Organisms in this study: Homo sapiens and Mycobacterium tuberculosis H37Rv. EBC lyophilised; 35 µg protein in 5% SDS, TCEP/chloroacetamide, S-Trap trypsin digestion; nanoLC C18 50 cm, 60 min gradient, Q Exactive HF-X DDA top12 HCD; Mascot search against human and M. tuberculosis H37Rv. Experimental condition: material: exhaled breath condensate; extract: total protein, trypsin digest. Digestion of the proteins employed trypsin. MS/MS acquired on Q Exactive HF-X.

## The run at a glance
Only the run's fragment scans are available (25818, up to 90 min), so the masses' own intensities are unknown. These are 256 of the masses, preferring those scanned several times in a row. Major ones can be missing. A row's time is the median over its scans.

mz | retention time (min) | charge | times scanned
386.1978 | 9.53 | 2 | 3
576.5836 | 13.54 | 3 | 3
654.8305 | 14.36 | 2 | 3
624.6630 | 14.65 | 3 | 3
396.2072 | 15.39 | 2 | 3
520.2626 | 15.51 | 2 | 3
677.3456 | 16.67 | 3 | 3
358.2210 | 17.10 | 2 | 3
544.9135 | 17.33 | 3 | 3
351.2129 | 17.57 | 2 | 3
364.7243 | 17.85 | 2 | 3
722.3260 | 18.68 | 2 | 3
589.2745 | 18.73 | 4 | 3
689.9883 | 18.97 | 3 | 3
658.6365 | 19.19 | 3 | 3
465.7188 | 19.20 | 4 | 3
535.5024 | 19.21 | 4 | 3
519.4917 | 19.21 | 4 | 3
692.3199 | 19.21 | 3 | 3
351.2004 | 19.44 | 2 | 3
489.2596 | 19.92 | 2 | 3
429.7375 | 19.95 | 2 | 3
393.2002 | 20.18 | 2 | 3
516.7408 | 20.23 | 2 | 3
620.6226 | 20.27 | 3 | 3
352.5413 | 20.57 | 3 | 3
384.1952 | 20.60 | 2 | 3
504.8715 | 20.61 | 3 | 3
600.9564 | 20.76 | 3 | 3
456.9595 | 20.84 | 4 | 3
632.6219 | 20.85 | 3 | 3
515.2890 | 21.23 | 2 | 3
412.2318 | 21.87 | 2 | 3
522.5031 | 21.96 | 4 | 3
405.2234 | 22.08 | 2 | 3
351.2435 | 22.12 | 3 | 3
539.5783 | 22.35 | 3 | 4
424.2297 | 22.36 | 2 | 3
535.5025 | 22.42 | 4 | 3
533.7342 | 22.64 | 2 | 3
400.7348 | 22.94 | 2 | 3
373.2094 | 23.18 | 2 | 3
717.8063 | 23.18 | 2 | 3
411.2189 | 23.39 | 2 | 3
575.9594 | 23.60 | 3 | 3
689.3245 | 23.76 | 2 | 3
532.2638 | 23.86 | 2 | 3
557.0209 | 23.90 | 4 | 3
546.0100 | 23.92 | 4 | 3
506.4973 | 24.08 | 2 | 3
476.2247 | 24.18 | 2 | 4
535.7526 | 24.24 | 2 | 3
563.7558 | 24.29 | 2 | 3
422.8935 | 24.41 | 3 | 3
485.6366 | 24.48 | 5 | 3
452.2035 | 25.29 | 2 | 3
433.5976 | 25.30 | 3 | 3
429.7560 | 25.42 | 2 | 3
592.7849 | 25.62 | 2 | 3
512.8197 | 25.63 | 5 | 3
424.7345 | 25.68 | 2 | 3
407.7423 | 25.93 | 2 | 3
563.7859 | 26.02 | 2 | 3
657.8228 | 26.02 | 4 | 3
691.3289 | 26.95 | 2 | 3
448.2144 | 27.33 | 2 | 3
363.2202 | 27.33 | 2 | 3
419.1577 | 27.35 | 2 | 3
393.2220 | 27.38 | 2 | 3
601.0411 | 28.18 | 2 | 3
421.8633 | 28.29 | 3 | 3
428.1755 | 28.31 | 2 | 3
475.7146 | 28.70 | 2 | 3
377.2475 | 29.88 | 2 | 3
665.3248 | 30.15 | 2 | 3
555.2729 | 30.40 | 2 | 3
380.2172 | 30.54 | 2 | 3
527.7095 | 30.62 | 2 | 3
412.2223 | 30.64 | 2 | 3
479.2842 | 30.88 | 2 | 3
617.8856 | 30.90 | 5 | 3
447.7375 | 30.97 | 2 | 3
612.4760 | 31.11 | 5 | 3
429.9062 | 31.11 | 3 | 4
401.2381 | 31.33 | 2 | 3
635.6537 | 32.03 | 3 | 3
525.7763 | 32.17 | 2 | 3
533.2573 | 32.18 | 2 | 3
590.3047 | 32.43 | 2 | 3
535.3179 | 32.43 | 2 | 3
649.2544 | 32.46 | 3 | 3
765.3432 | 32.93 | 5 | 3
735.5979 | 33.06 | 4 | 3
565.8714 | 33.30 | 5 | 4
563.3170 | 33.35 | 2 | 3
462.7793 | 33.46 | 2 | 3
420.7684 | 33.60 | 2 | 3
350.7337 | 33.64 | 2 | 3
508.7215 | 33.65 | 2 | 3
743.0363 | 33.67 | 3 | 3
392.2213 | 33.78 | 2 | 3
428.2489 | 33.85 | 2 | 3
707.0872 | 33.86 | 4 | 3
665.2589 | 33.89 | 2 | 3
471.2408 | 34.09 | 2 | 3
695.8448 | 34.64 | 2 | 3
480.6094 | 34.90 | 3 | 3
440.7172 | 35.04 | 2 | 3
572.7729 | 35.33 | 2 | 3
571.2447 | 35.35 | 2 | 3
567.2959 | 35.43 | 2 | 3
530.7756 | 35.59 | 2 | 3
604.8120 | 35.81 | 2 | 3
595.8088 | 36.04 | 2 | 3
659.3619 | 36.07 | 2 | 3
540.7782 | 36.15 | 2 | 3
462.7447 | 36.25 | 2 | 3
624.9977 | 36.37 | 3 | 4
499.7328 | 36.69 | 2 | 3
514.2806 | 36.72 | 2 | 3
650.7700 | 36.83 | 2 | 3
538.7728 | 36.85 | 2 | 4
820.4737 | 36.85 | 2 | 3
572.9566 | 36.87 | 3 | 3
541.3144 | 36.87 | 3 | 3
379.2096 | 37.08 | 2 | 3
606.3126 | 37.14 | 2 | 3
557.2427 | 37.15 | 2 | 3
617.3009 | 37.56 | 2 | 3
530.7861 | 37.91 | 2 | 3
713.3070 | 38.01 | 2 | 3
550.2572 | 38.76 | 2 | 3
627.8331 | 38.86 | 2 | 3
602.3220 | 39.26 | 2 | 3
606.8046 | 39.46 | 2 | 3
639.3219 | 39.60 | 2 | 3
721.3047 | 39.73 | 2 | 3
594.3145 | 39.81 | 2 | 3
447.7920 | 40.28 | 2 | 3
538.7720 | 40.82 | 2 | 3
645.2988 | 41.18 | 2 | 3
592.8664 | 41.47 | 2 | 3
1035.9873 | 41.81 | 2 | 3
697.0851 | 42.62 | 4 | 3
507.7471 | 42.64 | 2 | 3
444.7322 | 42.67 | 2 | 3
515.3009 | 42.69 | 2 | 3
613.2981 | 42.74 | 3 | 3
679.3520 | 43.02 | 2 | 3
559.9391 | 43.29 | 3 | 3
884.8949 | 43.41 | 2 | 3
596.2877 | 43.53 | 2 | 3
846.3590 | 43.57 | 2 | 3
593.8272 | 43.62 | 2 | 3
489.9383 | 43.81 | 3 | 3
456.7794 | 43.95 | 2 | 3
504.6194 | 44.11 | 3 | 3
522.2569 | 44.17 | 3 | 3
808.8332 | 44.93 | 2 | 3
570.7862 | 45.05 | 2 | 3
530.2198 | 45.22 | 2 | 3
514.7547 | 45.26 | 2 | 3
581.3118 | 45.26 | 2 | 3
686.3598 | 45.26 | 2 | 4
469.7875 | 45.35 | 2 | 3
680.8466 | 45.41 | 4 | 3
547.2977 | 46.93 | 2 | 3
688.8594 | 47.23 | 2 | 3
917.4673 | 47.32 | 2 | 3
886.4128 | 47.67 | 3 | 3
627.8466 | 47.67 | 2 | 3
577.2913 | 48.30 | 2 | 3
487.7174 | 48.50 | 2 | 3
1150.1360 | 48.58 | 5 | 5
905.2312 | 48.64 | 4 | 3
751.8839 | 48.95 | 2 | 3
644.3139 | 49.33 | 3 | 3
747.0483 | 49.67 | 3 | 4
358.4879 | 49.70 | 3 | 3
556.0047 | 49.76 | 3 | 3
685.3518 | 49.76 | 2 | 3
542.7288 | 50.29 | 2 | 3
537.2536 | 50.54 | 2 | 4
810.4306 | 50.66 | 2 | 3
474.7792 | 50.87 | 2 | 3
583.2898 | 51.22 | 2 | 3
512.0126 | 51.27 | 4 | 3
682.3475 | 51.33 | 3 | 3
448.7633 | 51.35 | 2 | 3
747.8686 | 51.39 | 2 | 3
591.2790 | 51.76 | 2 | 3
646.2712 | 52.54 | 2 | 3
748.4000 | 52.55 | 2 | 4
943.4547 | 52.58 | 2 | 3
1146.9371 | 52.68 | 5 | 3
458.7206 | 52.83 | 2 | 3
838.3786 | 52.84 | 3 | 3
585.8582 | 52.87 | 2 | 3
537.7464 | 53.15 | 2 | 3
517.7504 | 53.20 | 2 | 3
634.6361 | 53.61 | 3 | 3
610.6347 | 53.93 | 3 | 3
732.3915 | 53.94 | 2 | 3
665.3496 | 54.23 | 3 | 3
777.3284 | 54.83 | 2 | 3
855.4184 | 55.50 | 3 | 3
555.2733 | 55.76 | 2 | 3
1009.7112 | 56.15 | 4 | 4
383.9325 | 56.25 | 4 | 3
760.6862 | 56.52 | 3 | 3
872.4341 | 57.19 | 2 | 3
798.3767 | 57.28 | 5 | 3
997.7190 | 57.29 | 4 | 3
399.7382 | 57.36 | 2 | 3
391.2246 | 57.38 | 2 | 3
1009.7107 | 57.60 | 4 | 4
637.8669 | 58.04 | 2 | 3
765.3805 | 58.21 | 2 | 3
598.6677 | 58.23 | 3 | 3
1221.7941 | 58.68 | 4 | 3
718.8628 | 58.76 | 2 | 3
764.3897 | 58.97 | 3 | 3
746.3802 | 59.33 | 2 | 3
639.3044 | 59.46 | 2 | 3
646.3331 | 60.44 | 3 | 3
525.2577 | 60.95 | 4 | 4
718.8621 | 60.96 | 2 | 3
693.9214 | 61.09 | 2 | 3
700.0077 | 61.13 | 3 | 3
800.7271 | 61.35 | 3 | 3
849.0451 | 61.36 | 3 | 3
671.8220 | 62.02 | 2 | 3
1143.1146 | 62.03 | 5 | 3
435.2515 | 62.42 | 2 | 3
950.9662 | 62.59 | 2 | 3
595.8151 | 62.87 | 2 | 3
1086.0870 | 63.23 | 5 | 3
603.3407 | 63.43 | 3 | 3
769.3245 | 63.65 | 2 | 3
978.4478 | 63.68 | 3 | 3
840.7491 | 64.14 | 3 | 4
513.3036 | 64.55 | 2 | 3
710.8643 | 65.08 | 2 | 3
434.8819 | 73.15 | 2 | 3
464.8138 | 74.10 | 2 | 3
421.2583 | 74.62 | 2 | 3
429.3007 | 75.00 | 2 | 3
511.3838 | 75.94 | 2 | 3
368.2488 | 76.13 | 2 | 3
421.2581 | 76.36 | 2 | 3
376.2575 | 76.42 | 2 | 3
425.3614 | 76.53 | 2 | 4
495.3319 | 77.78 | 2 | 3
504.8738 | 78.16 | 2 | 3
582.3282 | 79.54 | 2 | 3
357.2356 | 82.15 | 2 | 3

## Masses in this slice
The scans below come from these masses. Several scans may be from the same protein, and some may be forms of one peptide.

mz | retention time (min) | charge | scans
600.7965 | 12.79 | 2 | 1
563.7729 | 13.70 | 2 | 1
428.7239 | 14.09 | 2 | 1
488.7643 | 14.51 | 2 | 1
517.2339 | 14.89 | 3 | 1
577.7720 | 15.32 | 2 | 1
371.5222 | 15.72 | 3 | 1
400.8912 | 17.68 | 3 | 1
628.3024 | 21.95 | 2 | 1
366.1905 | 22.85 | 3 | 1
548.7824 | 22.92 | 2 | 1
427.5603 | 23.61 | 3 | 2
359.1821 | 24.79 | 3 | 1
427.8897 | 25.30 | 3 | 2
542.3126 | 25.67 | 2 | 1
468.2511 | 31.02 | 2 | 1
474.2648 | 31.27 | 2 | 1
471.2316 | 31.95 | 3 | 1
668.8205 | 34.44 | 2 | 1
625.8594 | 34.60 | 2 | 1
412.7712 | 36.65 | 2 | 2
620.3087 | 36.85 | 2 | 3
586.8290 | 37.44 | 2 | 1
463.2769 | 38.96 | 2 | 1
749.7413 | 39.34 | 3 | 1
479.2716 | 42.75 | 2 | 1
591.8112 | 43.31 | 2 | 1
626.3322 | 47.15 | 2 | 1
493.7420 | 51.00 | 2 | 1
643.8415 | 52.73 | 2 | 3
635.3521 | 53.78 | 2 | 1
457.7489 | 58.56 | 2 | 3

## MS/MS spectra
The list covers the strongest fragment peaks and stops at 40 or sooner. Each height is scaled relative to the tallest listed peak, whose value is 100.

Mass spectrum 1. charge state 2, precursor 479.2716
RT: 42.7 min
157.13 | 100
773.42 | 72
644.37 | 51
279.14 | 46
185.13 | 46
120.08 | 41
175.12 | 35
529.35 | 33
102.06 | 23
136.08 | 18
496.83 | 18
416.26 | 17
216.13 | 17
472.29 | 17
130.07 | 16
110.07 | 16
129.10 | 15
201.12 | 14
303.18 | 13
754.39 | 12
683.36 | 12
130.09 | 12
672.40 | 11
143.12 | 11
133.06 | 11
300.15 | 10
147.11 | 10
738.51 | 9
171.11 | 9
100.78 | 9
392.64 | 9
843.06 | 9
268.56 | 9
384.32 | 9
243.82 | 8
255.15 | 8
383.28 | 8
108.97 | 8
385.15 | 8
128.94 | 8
Labelled peaks: immonium E at 102.06 | a2 at 157.13 | y1 at 175.12 | b2 at 185.13 | y2 at 303.18 | y3 at 416.26 | y4 at 529.35 | y5 at 644.37 | y6 at 773.42
Best match: ALEDLLQR
Confidence: 99%

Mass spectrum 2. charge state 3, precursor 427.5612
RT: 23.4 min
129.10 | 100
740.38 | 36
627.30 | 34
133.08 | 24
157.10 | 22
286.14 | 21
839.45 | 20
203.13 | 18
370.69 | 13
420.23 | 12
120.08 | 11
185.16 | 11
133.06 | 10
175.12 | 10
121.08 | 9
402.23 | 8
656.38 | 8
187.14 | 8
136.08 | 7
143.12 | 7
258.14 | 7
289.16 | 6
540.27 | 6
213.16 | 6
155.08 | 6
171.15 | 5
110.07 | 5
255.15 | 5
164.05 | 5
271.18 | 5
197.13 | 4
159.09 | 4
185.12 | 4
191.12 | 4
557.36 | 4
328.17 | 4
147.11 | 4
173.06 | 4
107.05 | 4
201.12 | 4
Labelled peaks: immonium H at 110.07 | a2 at 129.10 | b2 at 157.10 | internal DG at 173.06 | y1 at 175.12 | internal IV-CO at 185.16 | internal LS at 201.12 | internal IV at 213.16 | internal DGI at 286.14 | y3 at 289.16 | y7 2+ at 370.69 | y8 2+ at 420.23 | y5 at 540.27 | y6 at 627.30 | y7 at 740.38 | y8 at 839.45
Best match: GVDGIVLSNHGGR
Confidence: 99%

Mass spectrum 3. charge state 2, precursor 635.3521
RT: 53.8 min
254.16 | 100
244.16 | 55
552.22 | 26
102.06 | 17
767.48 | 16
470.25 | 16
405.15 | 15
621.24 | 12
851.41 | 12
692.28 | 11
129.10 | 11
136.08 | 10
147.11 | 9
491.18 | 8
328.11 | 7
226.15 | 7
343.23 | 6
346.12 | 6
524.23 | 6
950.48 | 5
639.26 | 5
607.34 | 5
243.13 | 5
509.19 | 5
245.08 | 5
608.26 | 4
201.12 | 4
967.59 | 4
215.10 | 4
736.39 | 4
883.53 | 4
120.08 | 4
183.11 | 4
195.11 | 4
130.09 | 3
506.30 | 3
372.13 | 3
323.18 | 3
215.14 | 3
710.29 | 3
Labelled peaks: b4-H2O at 372.13 | y7 at 767.48 | y9 at 967.59
Best match: NGMSIPPALTLR
Confidence: 60%

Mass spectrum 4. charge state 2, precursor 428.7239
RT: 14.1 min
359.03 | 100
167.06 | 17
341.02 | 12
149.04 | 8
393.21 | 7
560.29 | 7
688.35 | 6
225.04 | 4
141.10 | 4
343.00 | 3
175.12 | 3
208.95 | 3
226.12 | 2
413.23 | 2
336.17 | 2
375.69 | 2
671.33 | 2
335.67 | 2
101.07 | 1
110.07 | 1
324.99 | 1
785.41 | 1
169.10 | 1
Labelled peaks: immonium Q at 101.07 | immonium H at 110.07 | a2 at 141.10 | b2 at 169.10 | y1 at 175.12 | y5-H2O 2+ at 335.67 | y5-NH3 2+ at 336.17 | y6 2+ at 393.21 | y3 at 413.23 | y4 at 560.29 | y5-NH3 at 671.33 | y5 at 688.35 | y6 at 785.41
Best match: APQFTHR
Confidence: 99%

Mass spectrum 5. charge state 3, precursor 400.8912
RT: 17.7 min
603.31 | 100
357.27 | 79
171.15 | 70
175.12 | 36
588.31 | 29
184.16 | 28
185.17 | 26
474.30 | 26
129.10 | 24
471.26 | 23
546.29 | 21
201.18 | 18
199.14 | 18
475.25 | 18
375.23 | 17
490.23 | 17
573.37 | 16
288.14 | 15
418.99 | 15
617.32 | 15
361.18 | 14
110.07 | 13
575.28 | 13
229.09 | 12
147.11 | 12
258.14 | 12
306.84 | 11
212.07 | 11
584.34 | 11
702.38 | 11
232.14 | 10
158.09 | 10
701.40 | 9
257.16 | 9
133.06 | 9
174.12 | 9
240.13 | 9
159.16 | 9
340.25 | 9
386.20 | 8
Labelled peaks: y1-H2O at 129.10 | y1 at 147.11 | b2-NH3 at 240.13 | b2 at 257.16 | y2-NH3 at 258.14 | y3-H2O at 386.20 | b4 at 471.26 | y4 at 475.25 | y5 at 546.29 | b5 at 584.34 | y6 at 617.32
Best match: KQDVLAAAEQK
Confidence: 99%

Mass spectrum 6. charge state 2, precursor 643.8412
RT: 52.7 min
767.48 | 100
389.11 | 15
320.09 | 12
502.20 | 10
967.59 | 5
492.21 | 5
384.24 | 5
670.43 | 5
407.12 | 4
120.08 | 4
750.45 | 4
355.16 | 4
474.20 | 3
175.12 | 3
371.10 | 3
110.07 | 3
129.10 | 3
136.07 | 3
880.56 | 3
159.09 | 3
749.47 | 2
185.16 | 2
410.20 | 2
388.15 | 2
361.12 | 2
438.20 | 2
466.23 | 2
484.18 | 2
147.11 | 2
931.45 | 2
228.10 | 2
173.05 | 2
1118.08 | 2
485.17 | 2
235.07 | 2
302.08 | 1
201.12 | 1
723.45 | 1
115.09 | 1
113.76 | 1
Labelled peaks: b2 at 173.05 | y1 at 175.12 | internal SI at 201.12 | internal M(ox)S at 235.07 | b3-H2O at 302.08 | b3 at 320.09 | y7 2+ at 384.24 | b4-H2O at 389.11 | b4 at 407.12 | b5-H2O at 502.20 | y6 at 670.43 | y7-H2O at 749.47 | y7-NH3 at 750.45 | y7 at 767.48 | y8 at 880.56 | y9 at 967.59
Best match: N(deam)GM(ox)SIPPALTLR
Confidence: 98%

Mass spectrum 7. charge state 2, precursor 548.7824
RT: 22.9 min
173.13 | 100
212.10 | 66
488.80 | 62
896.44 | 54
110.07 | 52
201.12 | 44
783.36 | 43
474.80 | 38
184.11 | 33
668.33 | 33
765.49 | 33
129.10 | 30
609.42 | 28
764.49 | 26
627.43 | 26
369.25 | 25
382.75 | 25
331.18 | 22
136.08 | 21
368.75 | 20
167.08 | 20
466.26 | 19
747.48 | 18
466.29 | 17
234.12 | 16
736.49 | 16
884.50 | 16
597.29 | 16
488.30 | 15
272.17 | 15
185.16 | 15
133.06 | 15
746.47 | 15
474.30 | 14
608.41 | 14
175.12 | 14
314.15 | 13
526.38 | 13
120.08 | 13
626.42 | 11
Labelled peaks: immonium H at 110.07 | a2 at 173.13 | y1 at 175.12 | b2 at 201.12 | y2 at 272.17 | y4 at 466.26 | y5 at 597.29 | y6 at 668.33 | y7 at 783.36 | y8 at 896.44
Best match: TVLDAMGHPR
Confidence: 99%

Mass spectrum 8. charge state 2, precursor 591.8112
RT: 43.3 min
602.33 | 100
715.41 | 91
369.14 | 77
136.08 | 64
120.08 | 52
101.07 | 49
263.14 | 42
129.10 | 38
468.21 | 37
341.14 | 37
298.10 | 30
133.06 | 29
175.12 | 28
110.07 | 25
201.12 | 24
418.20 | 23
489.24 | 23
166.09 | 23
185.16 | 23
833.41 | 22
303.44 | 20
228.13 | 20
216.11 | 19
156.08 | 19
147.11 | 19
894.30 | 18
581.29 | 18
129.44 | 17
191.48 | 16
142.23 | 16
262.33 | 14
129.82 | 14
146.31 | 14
Labelled peaks: immonium Q at 101.07 | y1 at 175.12 | internal GAV at 228.13 | b3 at 298.10 | a4 at 341.14 | b4 at 369.14 | y4 at 418.20 | b5 at 468.21 | y5 at 489.24 | b6 at 581.29 | y6 at 602.33 | y7 at 715.41
Best match: (pyro)-QEGAVIIAGGER
Confidence: 99%

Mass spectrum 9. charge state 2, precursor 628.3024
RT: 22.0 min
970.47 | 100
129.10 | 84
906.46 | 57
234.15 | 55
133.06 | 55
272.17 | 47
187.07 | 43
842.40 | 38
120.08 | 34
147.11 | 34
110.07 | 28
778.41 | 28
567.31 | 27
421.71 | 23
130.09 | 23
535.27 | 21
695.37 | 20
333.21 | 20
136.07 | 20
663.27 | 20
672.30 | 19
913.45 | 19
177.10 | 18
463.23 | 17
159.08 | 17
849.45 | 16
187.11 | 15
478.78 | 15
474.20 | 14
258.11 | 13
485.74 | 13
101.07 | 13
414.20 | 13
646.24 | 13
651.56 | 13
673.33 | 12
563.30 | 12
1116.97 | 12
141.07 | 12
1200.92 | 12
Labelled peaks: immonium Q at 101.07 | immonium F at 120.08 | y1-H2O at 129.10 | y1-NH3 at 130.09 | y1 at 147.11 | a2 at 159.08 | b2 at 187.07 | internal VS at 187.11 | y2 at 234.15 | y3 at 333.21 | b5 at 414.20 | y7 2+ at 421.71 | y9 2+ at 485.74 | y10 2+ at 535.27 | y5 at 567.31 | y6 at 695.37 | y7-CH4SO at 778.41 | y7 at 842.40 | y8-CH4SO at 849.45 | y9-CH4SO at 906.46 | y8 at 913.45 | y9 at 970.47
Best match: ADVGAM(ox)QSFVSK
Confidence: 99%

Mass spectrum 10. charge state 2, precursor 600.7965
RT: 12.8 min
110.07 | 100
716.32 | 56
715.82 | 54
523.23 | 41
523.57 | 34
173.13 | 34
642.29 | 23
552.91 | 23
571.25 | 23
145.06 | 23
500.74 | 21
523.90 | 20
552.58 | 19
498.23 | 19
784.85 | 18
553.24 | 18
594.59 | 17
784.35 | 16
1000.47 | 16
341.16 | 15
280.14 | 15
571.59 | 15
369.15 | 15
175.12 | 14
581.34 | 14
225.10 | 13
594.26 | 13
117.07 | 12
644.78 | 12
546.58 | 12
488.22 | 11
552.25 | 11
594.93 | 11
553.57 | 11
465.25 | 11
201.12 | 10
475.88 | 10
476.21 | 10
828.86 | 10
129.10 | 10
Labelled peaks: immonium H at 110.07 | y1-H2O at 129.10 | a2 at 173.13 | b2 at 201.12 | y10 2+ at 500.74 | y10 at 1000.47
Best match: TVSGHVDDATAK
Confidence: 60%

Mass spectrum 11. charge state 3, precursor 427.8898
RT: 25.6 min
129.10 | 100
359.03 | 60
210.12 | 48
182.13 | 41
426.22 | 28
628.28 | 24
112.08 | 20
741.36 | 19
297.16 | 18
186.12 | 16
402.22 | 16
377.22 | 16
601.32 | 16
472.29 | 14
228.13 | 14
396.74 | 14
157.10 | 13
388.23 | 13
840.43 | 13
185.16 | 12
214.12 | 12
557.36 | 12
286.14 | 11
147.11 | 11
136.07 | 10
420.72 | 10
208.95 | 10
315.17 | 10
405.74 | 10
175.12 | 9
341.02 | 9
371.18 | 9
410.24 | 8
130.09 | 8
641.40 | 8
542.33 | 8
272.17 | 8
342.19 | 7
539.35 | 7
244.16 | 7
Compared with scan 2, the neutral mass is about 0.99 Da heavier. Shared peaks include that scan's b2 and y1. Shifted by that mass, divided by the ion's charge: scan 2's y6 to 628.28, y7 to 741.36, y7 2+ to 371.18, y8 to 840.43, y8 2+ to 420.72.
Labelled peaks: a2 at 129.10 | b2 at 157.10 | y1 at 175.12 | internal DGI at 286.14 | y7 2+ at 371.18 | y8 2+ at 420.72 | y4 at 426.22 | y6 at 628.28 | y7 at 741.36 | y8 at 840.43
Best match: GVDGIVLSN(deam)HGGR
Confidence: 95%

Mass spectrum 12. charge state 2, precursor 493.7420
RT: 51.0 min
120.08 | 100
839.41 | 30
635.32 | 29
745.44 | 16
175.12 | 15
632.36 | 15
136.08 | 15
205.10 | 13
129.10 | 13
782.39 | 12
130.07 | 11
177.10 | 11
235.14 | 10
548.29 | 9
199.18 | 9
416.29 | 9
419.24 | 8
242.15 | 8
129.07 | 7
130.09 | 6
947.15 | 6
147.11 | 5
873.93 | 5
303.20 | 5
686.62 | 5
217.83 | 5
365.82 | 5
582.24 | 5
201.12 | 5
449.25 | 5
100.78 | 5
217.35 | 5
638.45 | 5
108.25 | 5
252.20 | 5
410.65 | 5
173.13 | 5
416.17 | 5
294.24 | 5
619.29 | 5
Labelled peaks: immonium F at 120.08 | y1 at 175.12 | a2 at 177.10 | b2 at 205.10 | y3 at 419.24 | y4 at 548.29 | y5 at 635.32 | y6 at 782.39 | y7 at 839.41
Best match: FGFSEIMR
Confidence: 99%

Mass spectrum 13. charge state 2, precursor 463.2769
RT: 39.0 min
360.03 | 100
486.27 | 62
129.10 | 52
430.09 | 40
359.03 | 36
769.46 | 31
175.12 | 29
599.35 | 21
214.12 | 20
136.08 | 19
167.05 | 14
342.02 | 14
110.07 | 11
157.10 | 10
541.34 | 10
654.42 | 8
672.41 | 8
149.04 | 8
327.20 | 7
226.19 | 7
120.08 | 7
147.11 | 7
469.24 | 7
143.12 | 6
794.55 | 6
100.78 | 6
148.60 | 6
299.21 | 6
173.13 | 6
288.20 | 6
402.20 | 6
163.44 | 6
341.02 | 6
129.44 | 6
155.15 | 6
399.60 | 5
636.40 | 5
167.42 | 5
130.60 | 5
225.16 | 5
Labelled peaks: a2 at 129.10 | b2 at 157.10 | y1 at 175.12 | b3 at 214.12 | a4 at 299.21 | b4 at 327.20 | y4-NH3 at 469.24 | y4 at 486.27 | y5 at 599.35 | b7 at 636.40 | y7 at 769.46
Best match: GVGLIPVDR
Confidence: 99%

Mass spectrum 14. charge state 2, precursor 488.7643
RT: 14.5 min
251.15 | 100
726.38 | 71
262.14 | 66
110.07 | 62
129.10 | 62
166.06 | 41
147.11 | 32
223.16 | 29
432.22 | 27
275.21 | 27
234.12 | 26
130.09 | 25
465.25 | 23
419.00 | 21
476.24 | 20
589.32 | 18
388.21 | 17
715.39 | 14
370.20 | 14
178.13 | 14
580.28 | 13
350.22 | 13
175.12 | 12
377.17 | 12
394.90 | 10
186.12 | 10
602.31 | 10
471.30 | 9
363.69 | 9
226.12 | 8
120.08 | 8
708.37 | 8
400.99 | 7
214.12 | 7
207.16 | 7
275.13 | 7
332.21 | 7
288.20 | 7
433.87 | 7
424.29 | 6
Labelled peaks: immonium H at 110.07 | y1-H2O at 129.10 | y1-NH3 at 130.09 | y1 at 147.11 | a2 at 223.16 | b2 at 251.15 | y2 at 262.14 | internal HH at 275.13 | internal HLV at 350.22 | y6 2+ at 363.69 | b3-H2O at 370.20 | y3 at 377.17 | b3 at 388.21 | y7 2+ at 432.22 | internal HLVD at 465.25 | y4 at 476.24 | y5 at 589.32 | y6-H2O at 708.37 | b6 at 715.39 | y6 at 726.38
Best match: LHHLVDDK
Confidence: 99%

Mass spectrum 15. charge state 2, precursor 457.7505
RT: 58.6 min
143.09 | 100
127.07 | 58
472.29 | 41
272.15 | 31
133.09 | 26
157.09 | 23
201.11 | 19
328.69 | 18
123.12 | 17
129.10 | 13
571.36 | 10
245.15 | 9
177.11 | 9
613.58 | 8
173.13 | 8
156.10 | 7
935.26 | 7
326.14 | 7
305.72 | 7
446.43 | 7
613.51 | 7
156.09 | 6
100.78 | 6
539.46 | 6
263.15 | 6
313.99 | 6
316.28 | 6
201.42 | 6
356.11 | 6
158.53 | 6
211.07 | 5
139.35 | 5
Labelled peaks: no assignments
Best match: unknown

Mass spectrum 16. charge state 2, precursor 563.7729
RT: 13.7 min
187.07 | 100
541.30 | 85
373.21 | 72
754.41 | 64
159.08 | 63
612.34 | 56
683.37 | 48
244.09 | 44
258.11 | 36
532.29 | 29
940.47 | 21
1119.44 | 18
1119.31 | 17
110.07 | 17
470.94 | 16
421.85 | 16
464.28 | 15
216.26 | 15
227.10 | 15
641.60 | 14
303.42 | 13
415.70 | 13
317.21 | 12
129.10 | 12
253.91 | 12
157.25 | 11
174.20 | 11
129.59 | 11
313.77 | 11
Labelled peaks: y1-H2O at 129.10 | a2 at 159.08 | b2 at 187.07 | internal PE at 227.10 | b3 at 244.09 | internal AGE at 258.11 | y3 at 373.21 | y5 at 541.30 | y6 at 612.34 | y7 at 683.37 | y8 at 754.41 | y10 at 940.47
Best match: DAGEAAAPAPEK
Confidence: 99%

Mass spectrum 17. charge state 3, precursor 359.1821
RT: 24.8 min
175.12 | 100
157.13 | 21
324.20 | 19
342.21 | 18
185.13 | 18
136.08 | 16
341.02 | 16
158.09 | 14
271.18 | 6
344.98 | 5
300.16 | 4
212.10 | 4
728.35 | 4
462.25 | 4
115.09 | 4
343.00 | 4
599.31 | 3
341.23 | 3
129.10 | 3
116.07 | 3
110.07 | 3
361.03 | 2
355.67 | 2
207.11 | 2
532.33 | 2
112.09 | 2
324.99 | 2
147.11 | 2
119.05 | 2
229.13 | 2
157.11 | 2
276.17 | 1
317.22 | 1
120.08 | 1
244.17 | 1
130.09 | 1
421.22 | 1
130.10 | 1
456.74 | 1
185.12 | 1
Labelled peaks: immonium H at 110.07 | immonium R-NH3 at 112.09 | immonium Y at 136.08 | y1-H2O at 157.11 | internal AI-CO at 157.13 | y1-NH3 at 158.09 | y1 at 175.12 | internal AI at 185.13 | a2 at 207.11 | y2 at 276.17 | y4 2+ at 300.16 | y5-H2O 2+ at 355.67 | y6 2+ at 421.22 | y7 2+ at 456.74 | y3 at 462.25 | y4 at 599.31 | y5 at 728.35
Best match: YAIEHWTR
Confidence: 99%

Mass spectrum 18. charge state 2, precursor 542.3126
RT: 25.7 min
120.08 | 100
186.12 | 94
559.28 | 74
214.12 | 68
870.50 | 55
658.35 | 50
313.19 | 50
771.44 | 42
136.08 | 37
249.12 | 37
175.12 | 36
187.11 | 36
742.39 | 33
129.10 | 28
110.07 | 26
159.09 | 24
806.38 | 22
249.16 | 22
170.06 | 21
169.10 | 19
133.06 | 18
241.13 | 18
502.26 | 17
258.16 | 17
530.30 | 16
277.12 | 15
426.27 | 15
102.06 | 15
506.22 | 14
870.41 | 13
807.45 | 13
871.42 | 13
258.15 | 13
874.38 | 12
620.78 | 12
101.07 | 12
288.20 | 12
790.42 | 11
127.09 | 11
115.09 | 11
Labelled peaks: y1-H2O at 129.10 | a2 at 186.12 | y2-NH3 at 187.11 | b2 at 214.12 | b3 at 313.19 | b4 at 426.27 | y6 at 502.26 | y7 at 559.28 | y8 at 658.35 | y9 at 771.44 | y10 at 870.50
Best match: NVVLVGPSGGGK
Confidence: 90%

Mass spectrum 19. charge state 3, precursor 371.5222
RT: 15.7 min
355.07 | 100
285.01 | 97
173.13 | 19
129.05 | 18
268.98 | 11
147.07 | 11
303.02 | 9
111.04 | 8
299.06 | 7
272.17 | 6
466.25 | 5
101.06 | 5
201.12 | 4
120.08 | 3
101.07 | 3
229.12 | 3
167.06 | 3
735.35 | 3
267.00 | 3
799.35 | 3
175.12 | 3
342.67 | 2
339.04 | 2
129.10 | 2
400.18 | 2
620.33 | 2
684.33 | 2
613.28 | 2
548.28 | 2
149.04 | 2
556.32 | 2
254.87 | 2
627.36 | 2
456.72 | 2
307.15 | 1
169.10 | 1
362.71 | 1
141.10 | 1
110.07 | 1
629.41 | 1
Against scan 7, the neutral mass is about 15.99 Da heavier. Shared peaks include that scan's b2, y1, y2 and y4. Moved by the same mass: scan 7's y5 to 613.28, y6 to 684.33, y7 to 799.35.
Labelled peaks: immonium H at 110.07 | a2 at 173.13 | y1 at 175.12 | b2 at 201.12 | y2 at 272.17 | y5 2+ at 307.15 | y6 2+ at 342.67 | y7 2+ at 400.18 | y8 2+ at 456.72 | y4 at 466.25 | y5 at 613.28 | y6-CH4SO at 620.33 | y6 at 684.33 | y7-CH4SO at 735.35 | y7 at 799.35
Best match: TVLDAM(ox)GHPR
Confidence: 90%

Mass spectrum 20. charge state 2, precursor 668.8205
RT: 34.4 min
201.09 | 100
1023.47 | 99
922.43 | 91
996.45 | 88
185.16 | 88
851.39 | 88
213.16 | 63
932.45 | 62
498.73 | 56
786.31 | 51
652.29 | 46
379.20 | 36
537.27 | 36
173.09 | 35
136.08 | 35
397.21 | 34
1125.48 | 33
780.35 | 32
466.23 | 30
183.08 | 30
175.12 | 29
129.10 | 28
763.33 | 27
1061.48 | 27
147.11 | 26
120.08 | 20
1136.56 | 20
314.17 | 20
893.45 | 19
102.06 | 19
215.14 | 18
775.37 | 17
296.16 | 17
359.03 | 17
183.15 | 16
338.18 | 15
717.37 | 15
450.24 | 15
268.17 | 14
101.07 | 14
Labelled peaks: immonium Q at 101.07 | a1 at 102.06 | immonium F at 120.08 | y1-H2O at 129.10 | y1 at 147.11 | a2 at 173.09 | b2-H2O at 183.08 | b2 at 201.09 | internal LT at 215.14 | b3-H2O at 296.16 | b3 at 314.17 | b4-H2O at 397.21 | y4 at 466.23 | y5 at 537.27 | y6 at 652.29 | y7-NH3 at 763.33 | y7 at 780.35 | y8 at 851.39 | y9 at 922.43 | y10 at 1023.47 | y11 at 1136.56
Best match: EALTAAQDAFGDK
Confidence: 99%

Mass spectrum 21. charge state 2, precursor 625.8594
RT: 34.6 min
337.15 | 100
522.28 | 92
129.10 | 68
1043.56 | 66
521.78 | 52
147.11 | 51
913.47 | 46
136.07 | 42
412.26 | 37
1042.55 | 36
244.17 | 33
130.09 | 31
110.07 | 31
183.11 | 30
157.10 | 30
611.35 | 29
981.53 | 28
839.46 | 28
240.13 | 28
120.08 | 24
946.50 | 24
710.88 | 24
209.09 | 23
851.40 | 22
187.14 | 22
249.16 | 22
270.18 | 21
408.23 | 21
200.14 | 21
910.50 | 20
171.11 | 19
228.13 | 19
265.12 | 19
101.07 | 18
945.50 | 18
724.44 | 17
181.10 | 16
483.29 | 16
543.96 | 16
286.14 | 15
Labelled peaks: y1-H2O at 129.10 | y1-NH3 at 130.09 | y1 at 147.11 | b2 at 171.11 | internal GVA at 228.13 | internal AAP at 240.13 | y2 at 244.17 | b3 at 270.18 | internal DIG at 286.14 | b5 at 412.26 | y5 at 483.29 | y7 at 611.35 | y8 at 724.44 | b10 at 839.46 | y10 at 910.50 | y11 at 981.53
Best match: IGVAADIGAAPAPK
Confidence: 99%

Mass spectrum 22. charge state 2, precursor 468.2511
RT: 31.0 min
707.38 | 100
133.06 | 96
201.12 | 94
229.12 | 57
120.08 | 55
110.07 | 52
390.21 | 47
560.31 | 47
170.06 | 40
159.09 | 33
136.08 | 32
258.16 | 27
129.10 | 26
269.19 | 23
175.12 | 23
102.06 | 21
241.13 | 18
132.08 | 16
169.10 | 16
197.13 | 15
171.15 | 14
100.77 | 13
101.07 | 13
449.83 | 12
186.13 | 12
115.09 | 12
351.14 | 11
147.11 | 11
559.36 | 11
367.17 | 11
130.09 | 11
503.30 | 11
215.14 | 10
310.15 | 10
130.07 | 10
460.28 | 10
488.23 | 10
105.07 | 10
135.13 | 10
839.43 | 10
Labelled peaks: immonium E at 102.06 | immonium F at 120.08 | y1 at 175.12 | a2 at 201.12 | b2 at 229.12 | y4 at 390.21 | y5 at 503.30 | y6 at 560.31 | y7 at 707.38
Best match: VEFGIASGR
Confidence: 99%

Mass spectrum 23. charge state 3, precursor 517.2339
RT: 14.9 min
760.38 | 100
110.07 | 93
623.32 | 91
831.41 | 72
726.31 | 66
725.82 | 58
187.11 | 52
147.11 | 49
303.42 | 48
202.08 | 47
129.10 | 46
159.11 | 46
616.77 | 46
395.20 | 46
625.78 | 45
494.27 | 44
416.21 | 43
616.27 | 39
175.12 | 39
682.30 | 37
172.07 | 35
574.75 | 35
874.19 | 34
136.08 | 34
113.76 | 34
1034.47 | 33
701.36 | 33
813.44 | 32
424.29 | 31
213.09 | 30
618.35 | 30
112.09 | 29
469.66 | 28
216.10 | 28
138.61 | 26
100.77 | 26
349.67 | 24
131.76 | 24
Labelled peaks: immonium H at 110.07 | immonium R-NH3 at 112.09 | immonium Y at 136.08 | a2 at 159.11 | y1 at 175.12 | b2 at 187.11 | internal SN at 202.08 | internal NT at 216.10 | y3 at 395.20 | y7 2+ at 416.21 | y4 at 494.27 | y10 2+ at 574.75 | y11-H2O 2+ at 616.27 | y11-NH3 2+ at 616.77 | y5 at 623.32 | y12 2+ at 682.30 | y13 2+ at 725.82 | y13 2+ isotope at 726.31 | y6 at 760.38 | y7 at 831.41
Best match: VSNTDSDAHEVGYR
Confidence: 99%

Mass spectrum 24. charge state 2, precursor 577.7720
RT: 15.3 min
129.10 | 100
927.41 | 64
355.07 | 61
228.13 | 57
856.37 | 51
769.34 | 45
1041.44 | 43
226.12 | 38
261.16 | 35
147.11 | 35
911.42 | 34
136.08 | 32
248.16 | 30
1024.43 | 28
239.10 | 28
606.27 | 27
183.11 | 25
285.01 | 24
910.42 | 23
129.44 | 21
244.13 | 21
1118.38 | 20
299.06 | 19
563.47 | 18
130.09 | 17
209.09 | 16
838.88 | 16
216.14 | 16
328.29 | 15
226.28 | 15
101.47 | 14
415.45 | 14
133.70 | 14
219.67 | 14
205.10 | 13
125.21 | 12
Labelled peaks: y1-H2O at 129.10 | y1-NH3 at 130.09 | immonium Y at 136.08 | y1 at 147.11 | b2 at 228.13 | y2 at 248.16 | y5 at 606.27 | y6 at 769.34 | y7 at 856.37 | y8 at 927.41 | y9-NH3 at 1024.43 | y9 at 1041.44
Best match: INASYNEDTK
Confidence: 99%

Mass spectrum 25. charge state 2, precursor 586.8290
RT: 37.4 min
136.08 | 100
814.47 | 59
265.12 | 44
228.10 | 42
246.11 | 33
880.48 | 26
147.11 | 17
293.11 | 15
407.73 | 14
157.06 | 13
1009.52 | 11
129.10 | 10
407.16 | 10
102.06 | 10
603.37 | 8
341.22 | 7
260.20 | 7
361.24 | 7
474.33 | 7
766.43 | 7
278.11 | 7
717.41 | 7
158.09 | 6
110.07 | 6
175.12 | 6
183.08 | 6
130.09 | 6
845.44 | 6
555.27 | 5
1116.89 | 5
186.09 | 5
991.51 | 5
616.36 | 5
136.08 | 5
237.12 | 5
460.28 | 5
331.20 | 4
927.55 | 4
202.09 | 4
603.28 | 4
Labelled peaks: immonium E at 102.06 | y1-H2O at 129.10 | y1-NH3 at 130.09 | y1 at 147.11 | b2-H2O at 157.06 | b3-H2O at 228.10 | b3 at 246.11 | y2 at 260.20 | y8 2+ at 407.73 | y4 at 460.28 | internal PTGVEA at 555.27 | y6 at 616.36 | y7 at 717.41 | y8 at 814.47 | y9 at 927.55
Best match: SSALPTGVEALK
Confidence: 99%

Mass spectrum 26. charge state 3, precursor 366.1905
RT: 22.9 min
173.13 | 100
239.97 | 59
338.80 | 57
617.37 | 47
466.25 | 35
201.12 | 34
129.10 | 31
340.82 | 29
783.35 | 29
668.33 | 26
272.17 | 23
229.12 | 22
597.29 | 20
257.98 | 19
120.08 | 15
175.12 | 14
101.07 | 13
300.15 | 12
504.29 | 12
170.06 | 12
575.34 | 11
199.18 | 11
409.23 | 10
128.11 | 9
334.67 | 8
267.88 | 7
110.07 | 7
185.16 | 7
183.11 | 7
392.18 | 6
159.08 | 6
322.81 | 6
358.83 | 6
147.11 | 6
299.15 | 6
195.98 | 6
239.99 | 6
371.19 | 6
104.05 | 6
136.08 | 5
The same neutral mass as scan 7, in a different charge state and at about the same time. Recurring here: that scan's b2, y1, y2, y4, y5, y6 and y7.
Labelled peaks: immonium M at 104.05 | immonium H at 110.07 | a2 at 173.13 | y1 at 175.12 | b2-H2O at 183.11 | b2 at 201.12 | internal LD at 229.12 | y2 at 272.17 | y5 2+ at 299.15 | internal LDA at 300.15 | y6 2+ at 334.67 | y7 2+ at 392.18 | y3 at 409.23 | y4 at 466.25 | y5 at 597.29 | y6 at 668.33 | y7 at 783.35
Best match: TVLDAMGHPR
Confidence: 99%

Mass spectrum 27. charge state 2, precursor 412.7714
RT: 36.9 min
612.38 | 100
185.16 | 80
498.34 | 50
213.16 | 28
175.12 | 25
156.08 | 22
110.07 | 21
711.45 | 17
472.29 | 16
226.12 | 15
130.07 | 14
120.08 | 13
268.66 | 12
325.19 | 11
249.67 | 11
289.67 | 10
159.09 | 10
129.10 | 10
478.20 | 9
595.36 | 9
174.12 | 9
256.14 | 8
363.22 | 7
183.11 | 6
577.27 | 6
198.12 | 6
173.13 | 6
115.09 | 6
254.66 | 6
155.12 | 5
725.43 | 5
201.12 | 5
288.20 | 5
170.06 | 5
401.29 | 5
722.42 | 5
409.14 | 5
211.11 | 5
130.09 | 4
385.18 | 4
Labelled peaks: y1 at 175.12 | a2 at 185.16 | b2 at 213.16 | y4 2+ at 249.67 | y2 at 288.20 | internal NPI at 325.19 | y3 at 401.29 | y4 at 498.34 | y5-NH3 at 595.36 | y5 at 612.38 | y6 at 711.45
Best match: LVNPILR
Confidence: 99%

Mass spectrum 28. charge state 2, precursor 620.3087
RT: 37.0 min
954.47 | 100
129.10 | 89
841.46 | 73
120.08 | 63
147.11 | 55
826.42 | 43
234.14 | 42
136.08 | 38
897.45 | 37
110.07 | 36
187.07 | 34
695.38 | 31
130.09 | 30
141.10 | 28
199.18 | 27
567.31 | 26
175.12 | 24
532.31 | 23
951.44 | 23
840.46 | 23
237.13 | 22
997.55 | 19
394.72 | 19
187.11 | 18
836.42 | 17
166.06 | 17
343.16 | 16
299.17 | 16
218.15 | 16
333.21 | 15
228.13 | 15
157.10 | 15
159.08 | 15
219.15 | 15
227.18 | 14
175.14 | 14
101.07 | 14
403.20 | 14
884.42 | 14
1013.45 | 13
Relative to scan 9, this peptide measures about 15.99 Da lighter. Recurring here: scan 9's b2, y1, y2, y3, y5 and y6. Shifted by that mass: scan 9's y7 to 826.42, y8 to 897.45, y9 to 954.47.
Labelled peaks: immonium Q at 101.07 | immonium F at 120.08 | y1-H2O at 129.10 | y1-NH3 at 130.09 | y1 at 147.11 | internal VG at 157.10 | a2 at 159.08 | b2 at 187.07 | internal VS at 187.11 | internal VGA at 228.13 | y2 at 234.14 | y3 at 333.21 | b4 at 343.16 | y5 at 567.31 | y6 at 695.38 | y7 at 826.42 | y8 at 897.45 | y9 at 954.47
Best match: ADVGAMQSFVSK
Confidence: 99%

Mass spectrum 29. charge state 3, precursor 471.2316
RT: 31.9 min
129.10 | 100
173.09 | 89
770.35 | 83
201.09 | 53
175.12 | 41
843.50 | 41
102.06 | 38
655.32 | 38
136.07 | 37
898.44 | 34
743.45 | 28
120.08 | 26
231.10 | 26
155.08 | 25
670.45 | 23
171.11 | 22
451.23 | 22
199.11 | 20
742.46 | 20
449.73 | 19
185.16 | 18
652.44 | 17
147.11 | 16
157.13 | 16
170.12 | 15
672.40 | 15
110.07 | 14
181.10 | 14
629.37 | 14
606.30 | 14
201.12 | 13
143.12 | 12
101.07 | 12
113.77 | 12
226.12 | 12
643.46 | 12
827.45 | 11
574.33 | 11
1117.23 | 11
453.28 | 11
Labelled peaks: immonium E at 102.06 | immonium F at 120.08 | a2 at 173.09 | y1 at 175.12 | b2 at 201.09 | y3 2+ at 226.12 | y7 2+ at 449.73 | y3 at 451.23 | y10 2+ at 606.30 | y5 at 655.32 | y6 at 770.35 | y7 at 898.44
Best match: AEEAIKN(deam)GFFER
Confidence: 99%

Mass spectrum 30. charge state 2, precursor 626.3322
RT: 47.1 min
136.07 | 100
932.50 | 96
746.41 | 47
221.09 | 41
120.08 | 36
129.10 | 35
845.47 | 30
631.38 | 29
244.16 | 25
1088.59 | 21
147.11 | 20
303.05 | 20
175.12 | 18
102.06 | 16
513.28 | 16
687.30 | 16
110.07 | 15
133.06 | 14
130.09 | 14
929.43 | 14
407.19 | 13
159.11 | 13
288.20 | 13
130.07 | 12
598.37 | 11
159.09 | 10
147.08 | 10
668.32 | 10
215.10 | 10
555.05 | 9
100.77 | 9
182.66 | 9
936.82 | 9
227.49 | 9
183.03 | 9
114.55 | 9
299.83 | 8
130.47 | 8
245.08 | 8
Labelled peaks: immonium E at 102.06 | immonium Y at 136.07 | y1 at 175.12 | internal VD at 215.10 | b2 at 221.09 | y2 at 288.20 | b4 at 407.19 | y5 at 631.38 | y6 at 746.41 | y7 at 845.47 | y8 at 932.50 | y10 at 1088.59
Best match: YGVSVDTIELR
Confidence: 99%

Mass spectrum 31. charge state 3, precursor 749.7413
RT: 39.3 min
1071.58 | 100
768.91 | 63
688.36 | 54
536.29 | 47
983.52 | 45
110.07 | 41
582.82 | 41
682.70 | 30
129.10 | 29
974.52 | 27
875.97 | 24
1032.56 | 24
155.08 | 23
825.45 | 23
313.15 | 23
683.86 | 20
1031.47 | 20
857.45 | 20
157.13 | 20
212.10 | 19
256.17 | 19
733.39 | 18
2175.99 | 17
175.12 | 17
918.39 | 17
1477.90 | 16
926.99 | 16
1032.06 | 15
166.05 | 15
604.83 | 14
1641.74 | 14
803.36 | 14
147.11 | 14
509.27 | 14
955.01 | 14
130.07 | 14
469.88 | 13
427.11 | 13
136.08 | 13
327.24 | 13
Labelled peaks: immonium H at 110.07 | internal PG at 155.08 | a2 at 157.13 | y1 at 175.12 | internal PGG at 212.10 | internal PGGT at 313.15 | y10 2+ at 536.29 | y11 2+ at 604.83 | y13 2+ at 683.86 | y21 3+ at 688.36 | y14 2+ at 733.39 | y15 2+ at 768.91 | y16 2+ at 825.45 | b19-H2O 2+ at 857.45 | y17 2+ at 875.97 | y19 2+ at 955.01 | y9 at 974.52 | y20 2+ at 983.52 | y21 2+ at 1032.06 | y21 2+ isotope at 1032.56 | y10 at 1071.58
Best match: LAPGGTTIAVASHPGVSNTELVR
Confidence: 99%

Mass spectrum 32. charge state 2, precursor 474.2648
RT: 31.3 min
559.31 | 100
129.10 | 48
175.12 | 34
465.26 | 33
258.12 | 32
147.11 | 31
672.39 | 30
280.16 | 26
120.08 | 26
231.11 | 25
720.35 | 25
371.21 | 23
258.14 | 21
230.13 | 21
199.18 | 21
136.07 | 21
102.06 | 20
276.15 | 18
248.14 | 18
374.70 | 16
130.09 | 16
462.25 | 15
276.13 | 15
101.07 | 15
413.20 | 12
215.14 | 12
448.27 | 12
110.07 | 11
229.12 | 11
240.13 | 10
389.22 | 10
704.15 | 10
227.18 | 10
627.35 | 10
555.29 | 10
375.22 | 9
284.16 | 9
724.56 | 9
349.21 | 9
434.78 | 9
Labelled peaks: a1 at 101.07 | immonium E at 102.06 | immonium F at 120.08 | y1-H2O at 129.10 | y1-NH3 at 130.09 | y1 at 147.11 | internal VE at 229.12 | a2 at 248.14 | b2-H2O at 258.12 | y2-H2O at 258.14 | b2 at 276.13 | y2 at 276.15 | y5 2+ at 280.16 | internal PSV at 284.16 | b3-H2O at 371.21 | y3 at 375.22 | b3 at 389.22 | internal PSVE at 413.20 | y4 at 462.25 | p-H2O 2+ at 465.26 | b5-H2O at 555.29 | y5 at 559.31 | y6 at 672.39
Best match: QFIPSVEK
Confidence: 99%

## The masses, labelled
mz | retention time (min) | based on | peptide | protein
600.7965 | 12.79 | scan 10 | TVSGHVDDATAK (uncertain) | gabD2, if the peptide is right
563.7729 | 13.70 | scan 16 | DAGEAAAPAPEK | dlaT
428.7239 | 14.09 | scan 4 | APQFTHR | echA8
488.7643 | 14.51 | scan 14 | LHHLVDDK | rpoB
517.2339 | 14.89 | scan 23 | VSNTDSDAHEVGYR | Probable conserved Mce associated membrane protein (O07419)
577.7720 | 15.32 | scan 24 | INASYNEDTK | dlaT
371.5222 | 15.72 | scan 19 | TVLDAM(ox)GHPR | lldD
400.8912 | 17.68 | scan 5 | KQDVLAAAEQK | dlaT
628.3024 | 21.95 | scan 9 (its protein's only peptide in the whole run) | ADVGAM(ox)QSFVSK | mpt53 (rests on one peptide)
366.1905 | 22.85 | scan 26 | TVLDAMGHPR | lldD
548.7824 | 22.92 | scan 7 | TVLDAMGHPR | lldD
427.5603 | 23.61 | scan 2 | GVDGIVLSNHGGR | lldD
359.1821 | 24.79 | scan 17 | YAIEHWTR | glmS
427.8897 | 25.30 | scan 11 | GVDGIVLSN(deam)HGGR | lldD
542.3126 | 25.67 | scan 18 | NVVLVGPSGGGK | MT0128 (or a close relative)
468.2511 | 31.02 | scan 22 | VEFGIASGR | cspB
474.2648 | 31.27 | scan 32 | QFIPSVEK | MT0128
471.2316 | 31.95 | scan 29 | AEEAIKN(deam)GFFER | fadA3
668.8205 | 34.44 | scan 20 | EALTAAQDAFGDK | MT0128 (or a close relative)
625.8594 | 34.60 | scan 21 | IGVAADIGAAPAPK | dlaT
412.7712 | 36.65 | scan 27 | LVNPILR | Conserved protein (O53777)
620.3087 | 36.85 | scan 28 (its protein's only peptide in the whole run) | ADVGAMQSFVSK | mpt53 (rests on one peptide)
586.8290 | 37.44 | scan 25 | SSALPTGVEALK | cspB
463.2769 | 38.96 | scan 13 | GVGLIPVDR | pheT
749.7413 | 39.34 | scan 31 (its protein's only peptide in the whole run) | LAPGGTTIAVASHPGVSNTELVR | SDR family NAD(P)-dependent oxidoreductase (A0ABD4PZ30) (rests on one peptide)
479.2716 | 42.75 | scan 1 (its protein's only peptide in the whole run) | ALEDLLQR | lrpA (rests on one peptide)
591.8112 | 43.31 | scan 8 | (pyro)-QEGAVIIAGGER | Rv0458
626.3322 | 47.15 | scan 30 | YGVSVDTIELR | MT0128 (or a close relative)
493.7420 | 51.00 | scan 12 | FGFSEIMR | rpoB
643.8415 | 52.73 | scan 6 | N(deam)GM(ox)SIPPALTLR | lldD
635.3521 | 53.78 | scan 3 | NGMSIPPALTLR (uncertain) | lldD, if the peptide is right
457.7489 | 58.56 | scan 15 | not assigned | -

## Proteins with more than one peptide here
- Scans 2, 6, 7, 11, 19 and 26: 3 peptides of Putative L-lactate dehydrogenase (lldD, P9WND5, Mycobacterium tuberculosis). These scans cover residues 202-223 and 292-304 of its 414 residues. Scan 3 may belong here too.
- Scans 5, 16, 21 and 24: 4 peptides of Dihydrolipoyllysine-residue acetyltransferase component of pyruvate dehydrogenase complex (dlaT, P9WIS7, Mycobacterium tuberculosis). These scans cover residues 81-92, 195-208, 273-283 and 392-401 of its 553 residues.
- Scans 12 and 14: 2 peptides of DNA-directed RNA polymerase subunit beta (rpoB, P9WGY9, Mycobacterium tuberculosis). These scans cover residues 252-259 and 1033-1040 of its 1178 residues.
- Scans 18, 20, 30 and 32: 4 peptides of Elongation factor G-like protein (MT0128, P9WNM8, Mycobacterium tuberculosis). These scans cover residues 25-36, 159-171, 491-501 and 558-565 of its 714 residues. 3 of the peptides could also come from a close relative.
- Scans 22 and 25: 2 peptides of Probable cold shock-like protein B CspB (cspB, I6WZM9, Mycobacterium tuberculosis). These scans cover residues 30-41 and 46-54 of its 135 residues.